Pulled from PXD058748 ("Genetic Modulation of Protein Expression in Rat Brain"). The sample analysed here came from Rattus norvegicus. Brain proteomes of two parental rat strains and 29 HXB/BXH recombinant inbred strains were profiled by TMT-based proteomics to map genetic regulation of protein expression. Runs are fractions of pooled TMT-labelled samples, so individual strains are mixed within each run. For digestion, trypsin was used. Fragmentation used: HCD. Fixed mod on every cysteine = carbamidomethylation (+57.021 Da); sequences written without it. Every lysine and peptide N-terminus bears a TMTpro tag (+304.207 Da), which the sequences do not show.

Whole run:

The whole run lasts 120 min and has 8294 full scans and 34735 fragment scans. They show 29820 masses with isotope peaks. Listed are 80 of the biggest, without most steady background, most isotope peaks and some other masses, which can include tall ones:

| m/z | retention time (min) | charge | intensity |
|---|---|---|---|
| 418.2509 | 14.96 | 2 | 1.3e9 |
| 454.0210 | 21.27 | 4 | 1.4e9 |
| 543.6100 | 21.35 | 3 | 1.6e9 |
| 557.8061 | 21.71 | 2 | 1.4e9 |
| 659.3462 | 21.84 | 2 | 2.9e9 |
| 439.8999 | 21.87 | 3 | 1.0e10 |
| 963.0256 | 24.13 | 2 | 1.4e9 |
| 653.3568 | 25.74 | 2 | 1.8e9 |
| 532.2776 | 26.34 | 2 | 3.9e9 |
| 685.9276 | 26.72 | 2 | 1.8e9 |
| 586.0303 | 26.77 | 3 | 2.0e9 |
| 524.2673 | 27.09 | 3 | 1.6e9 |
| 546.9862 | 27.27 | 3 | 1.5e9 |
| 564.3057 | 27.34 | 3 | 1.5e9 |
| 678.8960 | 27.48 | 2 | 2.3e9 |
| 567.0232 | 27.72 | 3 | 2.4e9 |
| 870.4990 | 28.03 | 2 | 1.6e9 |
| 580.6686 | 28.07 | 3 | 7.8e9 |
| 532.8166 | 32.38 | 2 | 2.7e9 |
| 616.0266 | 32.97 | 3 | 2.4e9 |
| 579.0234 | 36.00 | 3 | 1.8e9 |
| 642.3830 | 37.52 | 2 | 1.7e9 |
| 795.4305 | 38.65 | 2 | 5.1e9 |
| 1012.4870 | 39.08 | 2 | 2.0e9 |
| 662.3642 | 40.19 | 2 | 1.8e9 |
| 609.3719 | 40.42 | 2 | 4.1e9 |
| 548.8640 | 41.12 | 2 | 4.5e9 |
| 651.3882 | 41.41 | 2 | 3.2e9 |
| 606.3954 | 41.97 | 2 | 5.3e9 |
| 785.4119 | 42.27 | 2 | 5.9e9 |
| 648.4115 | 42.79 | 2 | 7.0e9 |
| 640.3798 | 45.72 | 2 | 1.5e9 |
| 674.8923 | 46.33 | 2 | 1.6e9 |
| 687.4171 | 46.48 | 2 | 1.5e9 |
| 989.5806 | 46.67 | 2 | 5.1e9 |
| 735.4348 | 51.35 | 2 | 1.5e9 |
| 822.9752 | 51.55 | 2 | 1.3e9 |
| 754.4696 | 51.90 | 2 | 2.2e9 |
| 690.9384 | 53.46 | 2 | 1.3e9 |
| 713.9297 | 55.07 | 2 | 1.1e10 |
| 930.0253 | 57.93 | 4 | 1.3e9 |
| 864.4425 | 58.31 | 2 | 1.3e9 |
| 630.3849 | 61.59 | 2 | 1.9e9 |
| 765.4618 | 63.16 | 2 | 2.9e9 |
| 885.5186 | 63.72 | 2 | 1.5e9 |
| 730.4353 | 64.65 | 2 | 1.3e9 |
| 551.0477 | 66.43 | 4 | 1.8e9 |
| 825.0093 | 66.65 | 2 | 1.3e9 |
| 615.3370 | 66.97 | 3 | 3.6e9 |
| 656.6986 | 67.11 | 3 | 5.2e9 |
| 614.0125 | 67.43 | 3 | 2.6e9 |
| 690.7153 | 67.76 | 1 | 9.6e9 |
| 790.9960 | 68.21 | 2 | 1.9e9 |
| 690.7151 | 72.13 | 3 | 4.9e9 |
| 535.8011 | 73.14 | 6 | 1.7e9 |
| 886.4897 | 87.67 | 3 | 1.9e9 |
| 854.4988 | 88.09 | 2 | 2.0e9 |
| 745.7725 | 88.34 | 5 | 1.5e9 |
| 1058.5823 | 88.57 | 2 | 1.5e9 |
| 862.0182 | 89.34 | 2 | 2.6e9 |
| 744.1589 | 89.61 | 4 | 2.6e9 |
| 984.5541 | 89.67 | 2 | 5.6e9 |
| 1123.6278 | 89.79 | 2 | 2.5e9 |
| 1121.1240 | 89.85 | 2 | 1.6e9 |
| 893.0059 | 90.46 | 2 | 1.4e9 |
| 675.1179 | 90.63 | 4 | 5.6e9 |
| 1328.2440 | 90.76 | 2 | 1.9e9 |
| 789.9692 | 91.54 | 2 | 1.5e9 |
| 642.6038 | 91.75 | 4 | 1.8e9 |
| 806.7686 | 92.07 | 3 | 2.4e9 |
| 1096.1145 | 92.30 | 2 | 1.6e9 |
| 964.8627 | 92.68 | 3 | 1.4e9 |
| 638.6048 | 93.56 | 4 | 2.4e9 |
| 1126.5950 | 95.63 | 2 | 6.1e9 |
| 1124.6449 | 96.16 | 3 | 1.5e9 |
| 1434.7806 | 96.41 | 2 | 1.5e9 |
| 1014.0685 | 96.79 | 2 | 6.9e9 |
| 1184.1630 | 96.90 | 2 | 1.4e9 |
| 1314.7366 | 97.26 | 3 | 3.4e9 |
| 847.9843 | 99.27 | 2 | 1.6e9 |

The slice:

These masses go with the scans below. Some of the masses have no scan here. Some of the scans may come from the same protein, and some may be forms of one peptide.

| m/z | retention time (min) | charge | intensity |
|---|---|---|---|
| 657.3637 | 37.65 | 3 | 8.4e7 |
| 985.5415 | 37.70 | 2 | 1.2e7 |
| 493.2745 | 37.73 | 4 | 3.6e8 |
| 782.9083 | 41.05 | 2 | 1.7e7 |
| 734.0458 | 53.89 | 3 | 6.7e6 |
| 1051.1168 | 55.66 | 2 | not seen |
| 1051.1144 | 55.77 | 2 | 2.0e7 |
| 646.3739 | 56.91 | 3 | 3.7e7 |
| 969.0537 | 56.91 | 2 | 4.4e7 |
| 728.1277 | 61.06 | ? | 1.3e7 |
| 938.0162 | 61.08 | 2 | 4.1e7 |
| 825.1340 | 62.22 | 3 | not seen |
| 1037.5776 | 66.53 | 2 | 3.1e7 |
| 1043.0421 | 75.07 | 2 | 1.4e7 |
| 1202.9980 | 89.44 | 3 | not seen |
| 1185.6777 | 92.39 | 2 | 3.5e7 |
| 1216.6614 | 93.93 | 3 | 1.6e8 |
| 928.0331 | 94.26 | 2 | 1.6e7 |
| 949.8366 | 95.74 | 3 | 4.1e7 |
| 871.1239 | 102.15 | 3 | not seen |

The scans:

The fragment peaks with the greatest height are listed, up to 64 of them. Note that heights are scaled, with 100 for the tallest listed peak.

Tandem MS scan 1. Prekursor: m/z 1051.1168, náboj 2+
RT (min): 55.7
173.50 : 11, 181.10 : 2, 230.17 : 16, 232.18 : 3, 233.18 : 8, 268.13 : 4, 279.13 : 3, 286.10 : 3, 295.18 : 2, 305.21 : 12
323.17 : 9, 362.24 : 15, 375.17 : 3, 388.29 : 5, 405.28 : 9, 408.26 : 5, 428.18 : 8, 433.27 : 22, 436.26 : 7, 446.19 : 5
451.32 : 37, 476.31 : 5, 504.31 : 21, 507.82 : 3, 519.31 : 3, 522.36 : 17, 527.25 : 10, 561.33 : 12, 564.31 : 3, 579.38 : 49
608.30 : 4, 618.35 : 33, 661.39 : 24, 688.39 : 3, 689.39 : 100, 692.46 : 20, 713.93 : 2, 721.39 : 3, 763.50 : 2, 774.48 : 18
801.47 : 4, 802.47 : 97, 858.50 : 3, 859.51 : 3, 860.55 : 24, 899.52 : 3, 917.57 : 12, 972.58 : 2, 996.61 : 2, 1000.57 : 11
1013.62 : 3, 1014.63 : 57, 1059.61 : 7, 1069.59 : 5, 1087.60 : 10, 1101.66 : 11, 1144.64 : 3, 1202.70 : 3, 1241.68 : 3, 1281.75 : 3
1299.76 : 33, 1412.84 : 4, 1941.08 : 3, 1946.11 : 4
Top candidate: GAAGGALPTSPGPALGAK
Estimated confidence: 99%
Other contenders: nothing close
Source protein: Phosphoinositide phospholipase C (Plcl2, F1M324)
Peak labels:
451.32: y1+
522.36: y2+
579.38: y3+
692.46: y4+
763.50: y5+
860.55: y6+
917.57: y7+
1014.63: y8+
1101.66: y9+
1202.70: y10+
1299.76: y11+
1412.84: y12+
362.24: b1+
433.27: b2+
504.31: b3+
561.33: b4+
618.35: b5+
689.39: b6+
802.47: b7+
899.52: b8+
1000.57: b9+
1087.60: b10+
1241.68: b12+
1281.75: y11-H2O+
1069.59: b10-H2O+
405.28: a2+
476.31: a3+
661.39: a6+
774.48: a7+
972.58: a9+
1059.61: a10+
323.17: internal PGPA
436.26: internal PGPAL
305.21: intact tag

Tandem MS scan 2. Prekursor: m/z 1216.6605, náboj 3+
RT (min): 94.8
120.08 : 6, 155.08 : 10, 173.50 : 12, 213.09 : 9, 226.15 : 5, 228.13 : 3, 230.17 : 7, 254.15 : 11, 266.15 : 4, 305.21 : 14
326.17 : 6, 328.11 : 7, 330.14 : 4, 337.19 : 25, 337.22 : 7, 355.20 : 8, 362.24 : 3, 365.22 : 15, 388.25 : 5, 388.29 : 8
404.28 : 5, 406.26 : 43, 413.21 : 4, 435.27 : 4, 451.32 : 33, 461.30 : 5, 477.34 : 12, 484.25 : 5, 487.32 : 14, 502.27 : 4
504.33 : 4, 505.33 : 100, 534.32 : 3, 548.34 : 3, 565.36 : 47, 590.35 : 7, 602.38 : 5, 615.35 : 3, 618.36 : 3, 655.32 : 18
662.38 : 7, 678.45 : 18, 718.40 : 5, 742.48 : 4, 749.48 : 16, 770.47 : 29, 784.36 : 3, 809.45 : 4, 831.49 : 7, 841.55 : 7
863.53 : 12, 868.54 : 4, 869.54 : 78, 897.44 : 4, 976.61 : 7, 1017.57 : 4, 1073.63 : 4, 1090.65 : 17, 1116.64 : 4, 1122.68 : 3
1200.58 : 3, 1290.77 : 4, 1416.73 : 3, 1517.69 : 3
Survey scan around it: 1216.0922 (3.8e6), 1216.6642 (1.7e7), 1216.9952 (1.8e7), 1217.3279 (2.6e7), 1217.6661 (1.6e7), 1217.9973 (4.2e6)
Top candidate: TVPPAVPGVTFLSGGQSEEEASINLNAINK
Estimated confidence: 90%
Other contenders: nothing close
Source protein: Fructose-bisphosphate aldolase A (Aldoa, P05065)
Peak labels:
451.32: y1+
565.36: y2+
678.45: y3+
749.48: y4+
863.53: y5+
976.61: y6+
1090.65: y7+
1290.77: y9+
406.26: b1+
505.33: b2+
602.38: b3+
770.47: b5+
869.54: b6+
1122.68: b9+
548.34: y2-NH3+
1073.63: y7-NH3+
487.32: b2-H2O+
477.34: a2+
742.48: a5+
841.55: a6+
155.08: internal PG
228.13: internal IN
254.15: internal VPG
266.15: internal PPA
330.14: internal SGGQ
355.20: internal PGVT
365.22: internal VPPA
413.21: internal NLNA
502.27: internal PGVTF
615.35: internal PGVTFL
120.08: imm. F
305.21: intact tag

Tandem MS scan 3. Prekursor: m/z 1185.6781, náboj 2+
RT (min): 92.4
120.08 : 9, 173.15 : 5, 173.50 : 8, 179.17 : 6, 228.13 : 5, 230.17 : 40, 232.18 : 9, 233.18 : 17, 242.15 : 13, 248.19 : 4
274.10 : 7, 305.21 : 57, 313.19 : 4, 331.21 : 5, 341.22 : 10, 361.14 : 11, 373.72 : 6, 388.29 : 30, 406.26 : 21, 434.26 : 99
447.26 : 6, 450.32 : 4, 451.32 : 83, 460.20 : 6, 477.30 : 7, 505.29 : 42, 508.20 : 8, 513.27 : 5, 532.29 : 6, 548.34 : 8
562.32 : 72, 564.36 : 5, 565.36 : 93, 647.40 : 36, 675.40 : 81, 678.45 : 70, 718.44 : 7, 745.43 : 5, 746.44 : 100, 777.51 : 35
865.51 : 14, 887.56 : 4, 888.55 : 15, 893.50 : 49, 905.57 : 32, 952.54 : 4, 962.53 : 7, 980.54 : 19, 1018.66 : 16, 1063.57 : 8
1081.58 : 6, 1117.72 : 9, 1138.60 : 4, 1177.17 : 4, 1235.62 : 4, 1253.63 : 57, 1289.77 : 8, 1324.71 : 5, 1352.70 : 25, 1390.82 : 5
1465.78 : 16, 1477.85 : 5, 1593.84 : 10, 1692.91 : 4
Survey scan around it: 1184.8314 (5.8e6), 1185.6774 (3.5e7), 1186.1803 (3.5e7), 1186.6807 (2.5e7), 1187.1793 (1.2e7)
Top candidate: EAGLAFSTGDVIQVINK
Estimated confidence: 99%
Other contenders: nothing close
Source protein: 55 kDa erythrocyte membrane protein (Mpp1, Q6F6B2)
Peak labels:
451.32: y1+
565.36: y2+
678.45: y3+
777.51: y4+
905.57: y5+
1018.66: y6+
1117.72: y7+
1289.77: y9+
1390.82: y10+
1477.85: y11+
434.26: b1+
505.29: b2+
562.32: b3+
675.40: b4+
746.44: b5+
893.50: b6+
980.54: b7+
1081.58: b8+
1138.60: b9+
1253.63: b10+
1352.70: b11+
1465.78: b12+
1593.84: b13+
1692.91: b14+
548.34: y2-NH3+
888.55: y5-NH3+
962.53: b7-H2O+
1063.57: b8-H2O+
1235.62: b10-H2O+
406.26: a1+
477.30: a2+
647.40: a4+
718.44: a5+
865.51: a6+
952.54: a7+
1324.71: a11+
1177.17: precursor-NH3++
228.13: internal QV
242.15: internal IQ
274.10: internal TGD
313.19: internal AGLA
341.22: internal VIQ
361.14: internal STGD
120.08: imm. F
305.21: intact tag

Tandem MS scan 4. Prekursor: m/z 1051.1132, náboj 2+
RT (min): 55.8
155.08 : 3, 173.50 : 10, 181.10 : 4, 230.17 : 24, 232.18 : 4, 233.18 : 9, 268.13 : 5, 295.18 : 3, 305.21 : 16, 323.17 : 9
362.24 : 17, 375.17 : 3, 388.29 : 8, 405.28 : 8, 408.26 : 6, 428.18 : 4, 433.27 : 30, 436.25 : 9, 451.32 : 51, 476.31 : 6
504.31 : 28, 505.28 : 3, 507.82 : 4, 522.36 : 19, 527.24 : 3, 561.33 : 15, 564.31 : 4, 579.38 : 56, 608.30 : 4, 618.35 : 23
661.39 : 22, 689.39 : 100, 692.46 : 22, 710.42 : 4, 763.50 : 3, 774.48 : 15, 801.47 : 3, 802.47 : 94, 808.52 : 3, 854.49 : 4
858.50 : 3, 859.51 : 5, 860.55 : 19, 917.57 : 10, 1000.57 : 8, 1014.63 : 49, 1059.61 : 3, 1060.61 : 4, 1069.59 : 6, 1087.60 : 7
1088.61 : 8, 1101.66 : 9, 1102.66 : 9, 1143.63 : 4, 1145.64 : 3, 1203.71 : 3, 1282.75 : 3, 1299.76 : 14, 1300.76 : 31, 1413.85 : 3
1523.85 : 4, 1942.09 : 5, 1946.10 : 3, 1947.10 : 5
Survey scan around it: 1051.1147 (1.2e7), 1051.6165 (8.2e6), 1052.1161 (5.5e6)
The same precursor as scan 1 and at about the same time. The peaks in common include scan 1's y3+, y4+, y5+, y6+, y7+, y8+, y9+ and y11+.
Top candidate: GAAGGALPTSPGPALGAK
Estimated confidence: 99%
Other contenders: nothing close
Source protein: Phosphoinositide phospholipase C (Plcl2, F1M324)
Peak labels:
451.32: y1+
522.36: y2+
579.38: y3+
692.46: y4+
763.50: y5+
860.55: y6+
917.57: y7+
1014.63: y8+
1101.66: y9+
1299.76: y11+
362.24: b1+
433.27: b2+
504.31: b3+
561.33: b4+
618.35: b5+
689.39: b6+
802.47: b7+
1000.57: b9+
1087.60: b10+
1069.59: b10-H2O+
405.28: a2+
476.31: a3+
661.39: a6+
774.48: a7+
1059.61: a10+
155.08: internal PG
323.17: internal PGPA
436.25: internal PGPAL
305.21: intact tag
1088.61: b10+ isotope
1102.66: y9+ isotope

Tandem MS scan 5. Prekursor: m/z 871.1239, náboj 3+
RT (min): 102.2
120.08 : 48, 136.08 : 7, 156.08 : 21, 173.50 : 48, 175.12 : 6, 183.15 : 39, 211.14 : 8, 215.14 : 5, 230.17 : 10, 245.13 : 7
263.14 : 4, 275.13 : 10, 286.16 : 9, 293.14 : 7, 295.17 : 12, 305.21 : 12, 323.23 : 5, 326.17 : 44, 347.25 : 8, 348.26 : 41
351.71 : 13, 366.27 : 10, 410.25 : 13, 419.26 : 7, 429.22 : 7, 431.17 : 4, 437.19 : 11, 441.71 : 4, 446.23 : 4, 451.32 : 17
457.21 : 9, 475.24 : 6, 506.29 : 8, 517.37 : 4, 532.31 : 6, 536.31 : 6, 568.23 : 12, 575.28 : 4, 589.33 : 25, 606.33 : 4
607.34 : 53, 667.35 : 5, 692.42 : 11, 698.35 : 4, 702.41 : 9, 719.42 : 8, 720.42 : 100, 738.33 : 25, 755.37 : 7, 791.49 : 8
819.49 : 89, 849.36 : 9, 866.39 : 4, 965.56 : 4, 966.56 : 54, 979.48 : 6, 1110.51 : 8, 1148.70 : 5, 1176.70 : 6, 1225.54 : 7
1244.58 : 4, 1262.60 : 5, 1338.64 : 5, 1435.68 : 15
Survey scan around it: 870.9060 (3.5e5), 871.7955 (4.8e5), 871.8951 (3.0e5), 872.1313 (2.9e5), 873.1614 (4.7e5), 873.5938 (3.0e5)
Top candidate: NSTIVFPLPIDMLQGIMGSHH
Estimated confidence: 99%
Other contenders: nothing close
Source protein: RCG45489, isoform CRA_a (Stom, F7EZ18)
Peak labels:
156.08: y1+
293.14: y2+
437.19: y4+
568.23: y5+
738.33: y7+
866.39: y8+
979.48: y9+
1110.51: y10+
1225.54: y11+
1338.64: y12+
1435.68: y13+
419.26: b1+
506.29: b2+
607.34: b3+
720.42: b4+
819.49: b5+
966.56: b6+
1176.70: b8+
275.13: y2-H2O+
849.36: y8-NH3+
589.33: b3-H2O+
702.41: b4-H2O+
692.42: a4+
791.49: a5+
1148.70: a8+
183.15: internal PL-CO
211.14: internal PL
215.14: internal TI
245.13: internal FP
326.17: internal PID
457.21: internal PIDM
536.31: internal PLPID
667.35: internal PLPIDM
698.35: internal PIDMLQ
120.08: imm. F
305.21: intact tag

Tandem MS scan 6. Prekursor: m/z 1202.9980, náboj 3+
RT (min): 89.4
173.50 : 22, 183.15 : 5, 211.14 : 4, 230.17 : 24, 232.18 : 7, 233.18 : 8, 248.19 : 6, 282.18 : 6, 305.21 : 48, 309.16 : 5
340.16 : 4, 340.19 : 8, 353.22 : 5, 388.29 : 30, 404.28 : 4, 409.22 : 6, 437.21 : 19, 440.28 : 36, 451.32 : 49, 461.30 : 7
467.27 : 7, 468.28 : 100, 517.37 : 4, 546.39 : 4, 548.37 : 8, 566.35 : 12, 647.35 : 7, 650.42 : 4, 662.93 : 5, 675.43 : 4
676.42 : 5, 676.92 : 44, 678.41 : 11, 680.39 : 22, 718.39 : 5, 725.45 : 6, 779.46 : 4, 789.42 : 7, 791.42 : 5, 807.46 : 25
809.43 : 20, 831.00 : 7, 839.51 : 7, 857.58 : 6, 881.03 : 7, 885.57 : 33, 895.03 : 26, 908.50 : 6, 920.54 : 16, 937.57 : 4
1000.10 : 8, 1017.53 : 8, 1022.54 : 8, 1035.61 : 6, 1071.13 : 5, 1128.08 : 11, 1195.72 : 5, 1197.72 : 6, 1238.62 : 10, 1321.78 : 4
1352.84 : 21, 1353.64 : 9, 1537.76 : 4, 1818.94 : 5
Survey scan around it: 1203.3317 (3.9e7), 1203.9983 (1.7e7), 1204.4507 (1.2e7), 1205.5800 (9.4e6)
Top candidate: YPLEIKPPNQPLAAIDSENVENDK
Estimated confidence: 99%
Other contenders: nothing close
Source protein: RAB guanine nucleotide exchange factor 1 (Rabgef1, A0A8I6ABA8)
Peak labels:
451.32: y1+
566.35: y2+
680.39: y3+
809.43: y4+
908.50: y5+
1022.54: y6+
1238.62: y8+
1353.64: y9+
1537.76: y11+
1818.94: y14+
1128.08: y18++
468.28: b1+
678.41: b3+
807.46: b4+
920.54: b5+
1352.84: b6+
676.92: b6++
725.45: b7++
831.00: b9++
895.03: b10++
1000.10: b12++
1035.61: b13++
1071.13: b14++
791.42: y4-H2O+
440.28: a1+
650.42: a3+
779.46: a4+
183.15: internal PL-CO
211.14: internal PL
282.18: internal PLA
309.16: internal PPN
340.16: internal PNQ
340.19: internal PLE
353.22: internal PLAA
437.21: internal PPNQ
546.39: internal IK
647.35: internal PPNQPL
675.43: internal EIK
885.57: internal PLEIK
305.21: intact tag

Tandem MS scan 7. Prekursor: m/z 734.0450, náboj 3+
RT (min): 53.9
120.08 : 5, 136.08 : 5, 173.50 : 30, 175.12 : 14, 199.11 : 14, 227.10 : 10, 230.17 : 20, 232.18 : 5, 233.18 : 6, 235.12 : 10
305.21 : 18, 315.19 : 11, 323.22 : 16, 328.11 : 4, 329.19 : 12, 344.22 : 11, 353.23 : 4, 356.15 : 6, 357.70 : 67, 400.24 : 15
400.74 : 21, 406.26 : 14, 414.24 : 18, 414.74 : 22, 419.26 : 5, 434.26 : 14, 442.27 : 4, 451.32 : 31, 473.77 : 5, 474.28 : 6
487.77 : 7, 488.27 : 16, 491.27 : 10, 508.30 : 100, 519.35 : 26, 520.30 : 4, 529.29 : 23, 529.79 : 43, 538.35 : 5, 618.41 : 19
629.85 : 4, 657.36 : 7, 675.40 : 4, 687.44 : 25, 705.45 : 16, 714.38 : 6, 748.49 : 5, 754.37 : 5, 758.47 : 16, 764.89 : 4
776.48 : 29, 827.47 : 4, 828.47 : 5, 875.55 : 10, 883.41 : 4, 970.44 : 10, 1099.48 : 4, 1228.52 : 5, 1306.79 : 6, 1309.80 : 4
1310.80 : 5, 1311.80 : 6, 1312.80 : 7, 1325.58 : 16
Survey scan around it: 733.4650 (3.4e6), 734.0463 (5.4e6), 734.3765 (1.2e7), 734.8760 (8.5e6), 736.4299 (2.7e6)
Top candidate: TLVSAVPEESEMDPHVR
Estimated confidence: 99%
Other contenders: nothing close
Source protein: Dedicator of cytokinesis 7 (Dock7, A0A8I6ACL2)
Peak labels:
175.12: y1+
508.30: y4+
754.37: y6+
883.41: y7+
970.44: y8+
1099.48: y9+
1228.52: y10+
1325.58: y11+
406.26: b1+
519.35: b2+
618.41: b3+
705.45: b4+
776.48: b5+
875.55: b6+
491.27: y4-NH3+
687.44: b4-H2O+
758.47: b5-H2O+
748.49: a5+
356.15: internal PEE
305.21: intact tag

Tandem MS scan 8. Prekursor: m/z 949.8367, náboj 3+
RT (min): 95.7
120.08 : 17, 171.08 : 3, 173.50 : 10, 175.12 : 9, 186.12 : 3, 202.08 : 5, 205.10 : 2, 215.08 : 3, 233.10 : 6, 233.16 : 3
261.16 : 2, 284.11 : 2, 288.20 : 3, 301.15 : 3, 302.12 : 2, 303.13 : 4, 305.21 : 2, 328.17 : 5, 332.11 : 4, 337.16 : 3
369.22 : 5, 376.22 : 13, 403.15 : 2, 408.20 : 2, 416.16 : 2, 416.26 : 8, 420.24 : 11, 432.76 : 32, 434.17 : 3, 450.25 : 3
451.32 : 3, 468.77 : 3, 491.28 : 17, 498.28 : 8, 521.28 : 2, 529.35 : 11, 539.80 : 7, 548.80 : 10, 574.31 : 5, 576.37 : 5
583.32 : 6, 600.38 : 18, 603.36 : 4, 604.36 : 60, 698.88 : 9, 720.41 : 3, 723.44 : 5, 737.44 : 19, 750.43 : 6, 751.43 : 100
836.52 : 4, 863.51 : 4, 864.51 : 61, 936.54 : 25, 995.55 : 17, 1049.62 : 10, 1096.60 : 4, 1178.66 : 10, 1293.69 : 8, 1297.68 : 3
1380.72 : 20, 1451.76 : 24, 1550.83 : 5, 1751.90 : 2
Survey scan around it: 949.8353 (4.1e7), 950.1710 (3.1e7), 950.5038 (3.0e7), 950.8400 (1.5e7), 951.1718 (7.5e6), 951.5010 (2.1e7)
Top candidate: DAIFIMTSNVASDEIAQHALQLR
Estimated confidence: 99%
Other contenders: nothing close
Source protein: Mitochondrial disaggregase (Clpb, Q9WTT2)
Peak labels:
175.12: y1+
288.20: y2+
416.26: y3+
529.35: y4+
600.38: y5+
737.44: y6+
369.22: y6++
936.54: y8+
468.77: y8++
1049.62: y9+
1178.66: y10+
1293.69: y11+
1380.72: y12+
1451.76: y13+
1550.83: y14+
1751.90: y16+
420.24: b1+
491.28: b2+
604.36: b3+
751.43: b4+
864.51: b5+
995.55: b6+
1096.60: b7+
1297.68: b9+
720.41: y6-NH3+
576.37: a3+
723.44: a4+
836.52: a5+
202.08: internal SN
205.10: internal MT-CO
215.08: internal MT-H2O
233.10: internal MT
233.16: internal IF-CO
261.16: internal IF
301.15: internal SNV
303.13: internal TSN
332.11: internal SDE
337.16: internal AQH
403.15: internal ASDE
408.20: internal AQHA
434.17: internal MTSN
450.25: internal IAQH
120.08: imm. F
305.21: intact tag

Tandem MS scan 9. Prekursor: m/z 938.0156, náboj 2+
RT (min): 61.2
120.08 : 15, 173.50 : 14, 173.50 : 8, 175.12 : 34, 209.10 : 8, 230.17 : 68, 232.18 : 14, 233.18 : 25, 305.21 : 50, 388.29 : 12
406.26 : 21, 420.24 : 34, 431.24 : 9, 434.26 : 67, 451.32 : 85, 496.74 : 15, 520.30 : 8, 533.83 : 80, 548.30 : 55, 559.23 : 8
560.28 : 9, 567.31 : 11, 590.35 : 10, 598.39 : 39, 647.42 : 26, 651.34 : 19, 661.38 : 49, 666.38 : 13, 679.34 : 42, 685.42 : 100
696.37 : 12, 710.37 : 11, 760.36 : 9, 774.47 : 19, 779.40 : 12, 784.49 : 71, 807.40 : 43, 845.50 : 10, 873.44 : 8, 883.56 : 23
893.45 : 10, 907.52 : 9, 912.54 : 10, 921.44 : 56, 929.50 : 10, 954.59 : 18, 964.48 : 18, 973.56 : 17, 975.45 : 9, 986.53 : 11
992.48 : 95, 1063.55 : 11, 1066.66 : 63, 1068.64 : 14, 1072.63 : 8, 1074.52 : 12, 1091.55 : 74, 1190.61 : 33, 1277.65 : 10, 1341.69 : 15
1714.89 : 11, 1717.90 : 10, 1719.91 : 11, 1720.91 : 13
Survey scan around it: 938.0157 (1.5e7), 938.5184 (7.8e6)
Top candidate: ENMQNAVVSFK
Estimated confidence: 99%
Other contenders: nothing close
Source protein: Phosphoinositide phospholipase C (Plcl2, F1M324)
Peak labels:
451.32: y1+
598.39: y2+
685.42: y3+
784.49: y4+
883.56: y5+
954.59: y6+
1068.64: y7+
434.26: b1+
548.30: b2+
679.34: b3+
807.40: b4+
921.44: b5+
992.48: b6+
1091.55: b7+
1190.61: b8+
1277.65: b9+
975.45: b6-NH3+
1074.52: b7-NH3+
406.26: a1+
520.30: a2+
651.34: a3+
779.40: a4+
893.45: a5+
964.48: a6+
1063.55: a7+
929.50: precursor-NH3++
120.08: imm. F
305.21: intact tag

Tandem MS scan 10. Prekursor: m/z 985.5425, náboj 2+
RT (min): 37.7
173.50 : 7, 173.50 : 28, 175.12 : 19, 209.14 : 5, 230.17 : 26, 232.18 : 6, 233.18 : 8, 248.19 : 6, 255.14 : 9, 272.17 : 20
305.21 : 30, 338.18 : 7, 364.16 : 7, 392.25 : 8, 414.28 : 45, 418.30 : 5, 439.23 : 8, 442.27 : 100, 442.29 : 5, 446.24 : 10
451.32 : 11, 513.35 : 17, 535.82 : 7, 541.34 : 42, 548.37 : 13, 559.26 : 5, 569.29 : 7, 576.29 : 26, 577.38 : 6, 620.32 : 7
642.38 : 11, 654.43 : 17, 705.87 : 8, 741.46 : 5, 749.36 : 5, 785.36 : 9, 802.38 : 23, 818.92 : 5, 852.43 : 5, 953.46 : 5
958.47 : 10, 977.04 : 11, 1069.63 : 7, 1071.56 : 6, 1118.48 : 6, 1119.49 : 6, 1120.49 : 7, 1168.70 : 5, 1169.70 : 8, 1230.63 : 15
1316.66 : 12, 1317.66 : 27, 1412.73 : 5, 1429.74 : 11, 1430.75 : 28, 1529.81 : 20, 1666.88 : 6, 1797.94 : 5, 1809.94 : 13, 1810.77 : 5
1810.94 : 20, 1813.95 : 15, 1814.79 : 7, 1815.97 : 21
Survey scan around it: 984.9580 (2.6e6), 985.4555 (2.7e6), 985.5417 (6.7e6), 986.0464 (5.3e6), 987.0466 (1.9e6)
Top candidate: HVLSGTLGVPEHTYR
Estimated confidence: 99%
Other contenders: nothing close
Source protein: Thy-1 membrane glycoprotein (Thy1, P01830)
Peak labels:
175.12: y1+
338.18: y2+
439.23: y3+
576.29: y4+
802.38: y6+
958.47: y8+
1071.56: y9+
1316.66: y12+
1429.74: y13+
442.27: b1+
541.34: b2+
654.43: b3+
741.46: b4+
1069.63: b8+
1168.70: b9+
559.26: y4-NH3+
785.36: y6-NH3+
414.28: a1+
513.35: a2+
364.16: internal PEH
305.21: intact tag

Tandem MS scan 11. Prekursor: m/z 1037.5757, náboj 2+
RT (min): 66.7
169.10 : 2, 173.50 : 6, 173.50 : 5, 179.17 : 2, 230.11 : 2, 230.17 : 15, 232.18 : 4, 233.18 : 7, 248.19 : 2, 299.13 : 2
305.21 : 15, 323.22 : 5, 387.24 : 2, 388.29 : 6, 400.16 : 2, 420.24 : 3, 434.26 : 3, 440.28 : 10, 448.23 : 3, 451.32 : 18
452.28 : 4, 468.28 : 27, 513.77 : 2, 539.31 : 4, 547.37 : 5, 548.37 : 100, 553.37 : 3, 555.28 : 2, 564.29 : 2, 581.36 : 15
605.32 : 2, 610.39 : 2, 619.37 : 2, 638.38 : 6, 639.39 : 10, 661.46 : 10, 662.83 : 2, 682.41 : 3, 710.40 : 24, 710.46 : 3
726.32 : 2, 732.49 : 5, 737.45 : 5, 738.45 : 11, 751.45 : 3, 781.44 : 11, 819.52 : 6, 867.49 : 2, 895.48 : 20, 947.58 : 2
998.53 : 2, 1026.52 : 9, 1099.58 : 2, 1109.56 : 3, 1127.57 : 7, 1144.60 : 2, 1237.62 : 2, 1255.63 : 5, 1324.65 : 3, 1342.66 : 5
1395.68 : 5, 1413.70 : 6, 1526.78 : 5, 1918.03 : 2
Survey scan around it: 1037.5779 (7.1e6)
Top candidate: YLEANMTQSALPK
Estimated confidence: 99%
Other contenders: nothing close
Source protein: Obg-like ATPase 1 (Ola1, A0JPJ7)
Peak labels:
451.32: y1+
548.37: y2+
661.46: y3+
732.49: y4+
819.52: y5+
947.58: y6+
468.28: b1+
581.36: b2+
710.40: b3+
781.44: b4+
895.48: b5+
1026.52: b6+
1127.57: b7+
1255.63: b8+
1342.66: b9+
1413.70: b10+
1526.78: b11+
1109.56: b7-H2O+
1237.62: b8-H2O+
1324.65: b9-H2O+
1395.68: b10-H2O+
440.28: a1+
553.37: a2+
682.41: a3+
867.49: a5+
998.53: a6+
1099.58: a7+
230.11: internal TQ
305.21: intact tag

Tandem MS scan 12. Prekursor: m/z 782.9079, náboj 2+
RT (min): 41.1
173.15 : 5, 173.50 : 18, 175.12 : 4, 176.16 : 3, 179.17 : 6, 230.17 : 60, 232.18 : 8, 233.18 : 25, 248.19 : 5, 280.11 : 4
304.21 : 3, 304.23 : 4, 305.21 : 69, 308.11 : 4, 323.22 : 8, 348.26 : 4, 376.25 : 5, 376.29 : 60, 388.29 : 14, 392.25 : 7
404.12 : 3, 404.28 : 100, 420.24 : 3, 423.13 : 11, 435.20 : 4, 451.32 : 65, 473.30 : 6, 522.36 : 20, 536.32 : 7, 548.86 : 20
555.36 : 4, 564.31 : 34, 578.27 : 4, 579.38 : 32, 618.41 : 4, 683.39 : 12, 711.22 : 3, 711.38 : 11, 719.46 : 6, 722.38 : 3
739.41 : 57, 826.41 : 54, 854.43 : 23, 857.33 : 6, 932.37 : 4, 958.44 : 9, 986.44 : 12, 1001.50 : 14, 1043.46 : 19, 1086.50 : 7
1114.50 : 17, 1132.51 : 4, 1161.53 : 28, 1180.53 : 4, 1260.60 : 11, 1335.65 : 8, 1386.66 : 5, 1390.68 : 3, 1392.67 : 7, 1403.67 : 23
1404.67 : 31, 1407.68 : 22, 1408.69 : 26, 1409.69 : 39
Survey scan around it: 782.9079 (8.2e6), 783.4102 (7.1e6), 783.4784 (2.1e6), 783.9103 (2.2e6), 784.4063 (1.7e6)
Top candidate: VCFDCGAK
Estimated confidence: 99%
Other contenders: nothing close
Source protein: ADP-ribosylation factor GTPase-activating protein 3 (Arfgap3, Q4KLN7)
Peak labels:
451.32: y1+
522.36: y2+
579.38: y3+
739.41: y4+
854.43: y5+
1001.50: y6+
1161.53: y7+
404.28: b1+
564.31: b2+
711.38: b3+
826.41: b4+
986.44: b5+
1043.46: b6+
1114.50: b7+
722.38: y4-NH3+
376.29: a1+
536.32: a2+
683.39: a3+
958.44: a5+
1086.50: a7+
280.11: internal CF-CO
308.11: internal CF
404.12: internal DCGA
423.13: internal CFD
305.21: intact tag

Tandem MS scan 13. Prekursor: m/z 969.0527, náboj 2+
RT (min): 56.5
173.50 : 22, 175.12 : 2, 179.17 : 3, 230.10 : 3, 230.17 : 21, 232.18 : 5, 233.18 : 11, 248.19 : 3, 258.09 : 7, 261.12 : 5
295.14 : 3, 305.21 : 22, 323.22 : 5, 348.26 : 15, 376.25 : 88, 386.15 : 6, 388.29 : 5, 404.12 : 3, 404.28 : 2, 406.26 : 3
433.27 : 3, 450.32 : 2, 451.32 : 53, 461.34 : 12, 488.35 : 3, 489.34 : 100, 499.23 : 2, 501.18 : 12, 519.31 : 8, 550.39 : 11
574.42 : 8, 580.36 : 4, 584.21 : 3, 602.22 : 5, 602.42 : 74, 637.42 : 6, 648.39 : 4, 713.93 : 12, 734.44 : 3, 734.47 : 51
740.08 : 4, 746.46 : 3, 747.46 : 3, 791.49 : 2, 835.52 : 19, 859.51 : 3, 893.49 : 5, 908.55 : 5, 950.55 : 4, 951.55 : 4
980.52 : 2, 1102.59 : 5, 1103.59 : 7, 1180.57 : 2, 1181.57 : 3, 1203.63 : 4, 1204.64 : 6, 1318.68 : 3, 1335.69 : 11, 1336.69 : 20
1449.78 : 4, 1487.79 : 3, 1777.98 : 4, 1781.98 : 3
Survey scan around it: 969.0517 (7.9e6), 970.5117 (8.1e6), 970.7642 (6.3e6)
Top candidate: AILPCQDTPSVK
Estimated confidence: 99%
Other contenders: nothing close
Source protein: Leukotriene A-4 hydrolase (Lta4h, P30349)
Peak labels:
451.32: y1+
550.39: y2+
637.42: y3+
734.47: y4+
835.52: y5+
950.55: y6+
1335.69: y9+
376.25: b1+
489.34: b2+
602.42: b3+
859.51: b5+
1102.59: b7+
1203.63: b8+
348.26: a1+
461.34: a2+
574.42: a3+
230.10: internal PC-CO
258.09: internal PC
386.15: internal PCQ
404.12: internal CQD
499.23: internal LPCQ
501.18: internal PCQD
602.22: internal PCQDT
305.21: intact tag
951.55: y6+ isotope

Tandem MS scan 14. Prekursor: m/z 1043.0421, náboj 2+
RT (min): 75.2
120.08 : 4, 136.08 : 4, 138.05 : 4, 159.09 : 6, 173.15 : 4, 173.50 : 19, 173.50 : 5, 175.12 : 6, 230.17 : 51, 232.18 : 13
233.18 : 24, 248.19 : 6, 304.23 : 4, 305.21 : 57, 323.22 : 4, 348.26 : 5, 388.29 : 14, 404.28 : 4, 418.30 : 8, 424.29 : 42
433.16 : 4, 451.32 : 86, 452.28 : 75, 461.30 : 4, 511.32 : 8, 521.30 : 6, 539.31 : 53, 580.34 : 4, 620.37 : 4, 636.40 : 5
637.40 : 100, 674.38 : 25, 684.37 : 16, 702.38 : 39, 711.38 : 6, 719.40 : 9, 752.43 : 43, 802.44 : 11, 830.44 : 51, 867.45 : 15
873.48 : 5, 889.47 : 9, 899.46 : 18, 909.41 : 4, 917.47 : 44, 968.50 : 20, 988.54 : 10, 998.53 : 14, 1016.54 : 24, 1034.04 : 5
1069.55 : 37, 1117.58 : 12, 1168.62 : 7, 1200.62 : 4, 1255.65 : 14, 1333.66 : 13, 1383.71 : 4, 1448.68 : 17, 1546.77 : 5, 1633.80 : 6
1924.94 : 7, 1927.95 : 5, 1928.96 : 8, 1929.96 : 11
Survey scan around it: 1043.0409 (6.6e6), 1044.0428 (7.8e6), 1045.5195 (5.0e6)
Top candidate: FSYQSVTTDDWK
Estimated confidence: 99%
Other contenders: nothing close
Source protein: Leukotriene A-4 hydrolase (Lta4h, P30349)
Peak labels:
451.32: y1+
637.40: y2+
752.43: y3+
867.45: y4+
968.50: y5+
1069.55: y6+
1168.62: y7+
1255.65: y8+
1383.71: y9+
1546.77: y10+
1633.80: y11+
452.28: b1+
539.31: b2+
702.38: b3+
830.44: b4+
917.47: b5+
1016.54: b6+
1117.58: b7+
1333.66: b9+
1448.68: b10+
620.37: y2-NH3+
521.30: b2-H2O+
684.37: b3-H2O+
899.46: b5-H2O+
998.53: b6-H2O+
1200.62: b8-H2O+
424.29: a1+
511.32: a2+
674.38: a3+
802.44: a4+
889.47: a5+
988.54: a6+
1034.04: precursor-H2O++
433.16: internal TTDD
120.08: imm. F
136.08: imm. Y
159.09: imm. W
305.21: intact tag

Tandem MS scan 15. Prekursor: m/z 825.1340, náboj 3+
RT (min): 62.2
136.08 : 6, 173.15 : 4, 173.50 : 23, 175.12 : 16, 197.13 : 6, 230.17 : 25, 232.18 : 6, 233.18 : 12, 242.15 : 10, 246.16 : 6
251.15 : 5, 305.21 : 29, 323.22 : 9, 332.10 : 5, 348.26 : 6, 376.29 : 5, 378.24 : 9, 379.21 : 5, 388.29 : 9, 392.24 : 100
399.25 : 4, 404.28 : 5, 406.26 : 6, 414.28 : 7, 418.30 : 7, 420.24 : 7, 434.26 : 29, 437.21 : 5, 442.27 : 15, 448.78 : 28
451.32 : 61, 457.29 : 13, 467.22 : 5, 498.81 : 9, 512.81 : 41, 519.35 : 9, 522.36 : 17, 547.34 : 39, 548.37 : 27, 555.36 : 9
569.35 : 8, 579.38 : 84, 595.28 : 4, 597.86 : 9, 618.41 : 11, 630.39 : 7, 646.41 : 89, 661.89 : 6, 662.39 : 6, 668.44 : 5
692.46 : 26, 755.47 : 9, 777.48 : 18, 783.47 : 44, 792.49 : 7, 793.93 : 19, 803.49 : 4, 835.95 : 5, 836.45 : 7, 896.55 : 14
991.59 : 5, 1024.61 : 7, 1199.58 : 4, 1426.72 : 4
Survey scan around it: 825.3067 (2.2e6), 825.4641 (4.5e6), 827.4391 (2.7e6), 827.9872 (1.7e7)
Top candidate: EIVHIQIGQCGNQIGAK
Estimated confidence: 99%
Other contenders: nothing close
Source protein: Tubulin beta chain (Tubb1, A6KL34)
Peak labels:
451.32: y1+
522.36: y2+
579.38: y3+
692.46: y4+
991.59: y7+
434.26: b1+
547.34: b2+
646.41: b3+
783.47: b4+
392.24: b4++
896.55: b5+
448.78: b5++
1024.61: b6+
512.81: b6++
569.35: b7++
597.86: b8++
661.89: b9++
803.49: y5-NH3+
406.26: a1+
519.35: a2+
618.41: a3+
755.47: a4+
242.15: internal IQ
251.15: internal HI
332.10: internal CGN
379.21: internal HIQ
305.21: intact tag
662.39: b9++ isotope

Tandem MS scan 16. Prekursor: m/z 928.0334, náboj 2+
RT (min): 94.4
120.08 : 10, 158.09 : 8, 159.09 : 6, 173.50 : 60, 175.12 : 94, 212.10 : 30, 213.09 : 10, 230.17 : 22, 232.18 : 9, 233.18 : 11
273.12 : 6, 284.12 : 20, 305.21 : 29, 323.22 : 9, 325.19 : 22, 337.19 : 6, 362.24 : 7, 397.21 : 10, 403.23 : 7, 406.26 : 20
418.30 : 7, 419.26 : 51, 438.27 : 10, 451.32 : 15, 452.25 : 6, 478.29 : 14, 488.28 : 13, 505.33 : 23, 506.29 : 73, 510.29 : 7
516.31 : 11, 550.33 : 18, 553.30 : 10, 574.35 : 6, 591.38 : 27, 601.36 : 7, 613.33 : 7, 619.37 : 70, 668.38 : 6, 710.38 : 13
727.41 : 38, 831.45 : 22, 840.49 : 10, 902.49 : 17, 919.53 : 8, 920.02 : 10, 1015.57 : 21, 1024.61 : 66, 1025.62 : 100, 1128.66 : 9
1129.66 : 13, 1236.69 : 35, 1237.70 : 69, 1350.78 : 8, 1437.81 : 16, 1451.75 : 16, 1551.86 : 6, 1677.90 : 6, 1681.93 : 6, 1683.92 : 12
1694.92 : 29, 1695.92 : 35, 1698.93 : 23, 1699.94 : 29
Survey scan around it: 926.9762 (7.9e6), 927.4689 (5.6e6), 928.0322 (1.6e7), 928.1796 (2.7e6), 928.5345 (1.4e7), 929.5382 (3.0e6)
Top candidate: NSLPDALLPNLLDR
Estimated confidence: 99%
Other contenders: nothing close
Source protein: Dedicator of cytokinesis 7 (Dock7, A0A8I6ACL2)
Peak labels:
175.12: y1+
403.23: y3+
516.31: y4+
727.41: y6+
840.49: y7+
1024.61: y9+
1236.69: y11+
419.26: b1+
506.29: b2+
619.37: b3+
831.45: b5+
902.49: b6+
1015.57: b7+
1128.66: b8+
158.09: y1-NH3+
273.12: y2-NH3+
613.33: y5-NH3+
710.38: y6-NH3+
488.28: b2-H2O+
601.36: b3-H2O+
478.29: a2+
591.38: a3+
919.53: precursor-NH3++
212.10: internal PN
213.09: internal PD
284.12: internal PDA
325.19: internal LPN
397.21: internal LPDA
438.27: internal LLPN
510.29: internal PDALL
553.30: internal PNLLD
305.21: intact tag
920.02: precursor-NH3++ isotope

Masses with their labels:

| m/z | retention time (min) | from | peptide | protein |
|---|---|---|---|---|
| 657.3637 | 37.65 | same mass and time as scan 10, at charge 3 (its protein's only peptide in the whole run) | HVLSGTLGVPEHTYR | Thy1 (rests on one peptide) |
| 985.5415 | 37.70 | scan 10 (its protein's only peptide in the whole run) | HVLSGTLGVPEHTYR | Thy1 (rests on one peptide) |
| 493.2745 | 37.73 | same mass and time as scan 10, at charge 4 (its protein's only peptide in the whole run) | HVLSGTLGVPEHTYR | Thy1 (rests on one peptide) |
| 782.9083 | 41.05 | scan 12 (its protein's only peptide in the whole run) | VCFDCGAK | Arfgap3 (rests on one peptide) |
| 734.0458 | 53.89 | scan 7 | TLVSAVPEESEMDPHVR | Dock7 |
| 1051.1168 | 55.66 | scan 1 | GAAGGALPTSPGPALGAK | Plcl2 |
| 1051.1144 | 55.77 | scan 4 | GAAGGALPTSPGPALGAK | Plcl2 |
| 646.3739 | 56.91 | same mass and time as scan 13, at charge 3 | AILPCQDTPSVK | Lta4h |
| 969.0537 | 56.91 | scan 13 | AILPCQDTPSVK | Lta4h |
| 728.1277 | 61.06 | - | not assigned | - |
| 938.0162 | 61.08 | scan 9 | ENMQNAVVSFK | Plcl2 |
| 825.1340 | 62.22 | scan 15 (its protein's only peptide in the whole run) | EIVHIQIGQCGNQIGAK | Tubb1 (rests on one peptide) |
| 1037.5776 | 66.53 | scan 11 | YLEANMTQSALPK | Ola1 |
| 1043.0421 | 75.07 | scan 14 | FSYQSVTTDDWK | Lta4h |
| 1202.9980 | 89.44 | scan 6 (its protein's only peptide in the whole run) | YPLEIKPPNQPLAAIDSENVENDK | Rabgef1 (rests on one peptide) |
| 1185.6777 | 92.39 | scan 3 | EAGLAFSTGDVIQVINK | Mpp1 |
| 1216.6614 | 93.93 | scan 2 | TVPPAVPGVTFLSGGQSEEEASINLNAINK | Aldoa |
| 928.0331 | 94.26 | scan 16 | NSLPDALLPNLLDR | Dock7 |
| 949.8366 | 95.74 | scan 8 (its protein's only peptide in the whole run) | DAIFIMTSNVASDEIAQHALQLR | Clpb (rests on one peptide) |
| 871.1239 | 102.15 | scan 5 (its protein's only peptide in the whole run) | NSTIVFPLPIDMLQGIMGSHH | Stom (rests on one peptide) |

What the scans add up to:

- Scans 1, 4 and 9: 2 peptides of Phosphoinositide phospholipase C (Plcl2, F1M324). These scans cover residues 7-24 and 936-946 of its 1128 residues.
- Scans 7 and 16: 2 peptides of Dedicator of cytokinesis 7 (Dock7, A0A8I6ACL2). These scans cover residues 98-114 and 200-213 of its 2131 residues.
- Scans 13 and 14: 2 peptides of Leukotriene A-4 hydrolase (Lta4h, P30349). These scans cover residues 143-154 and 415-426 of its 611 residues.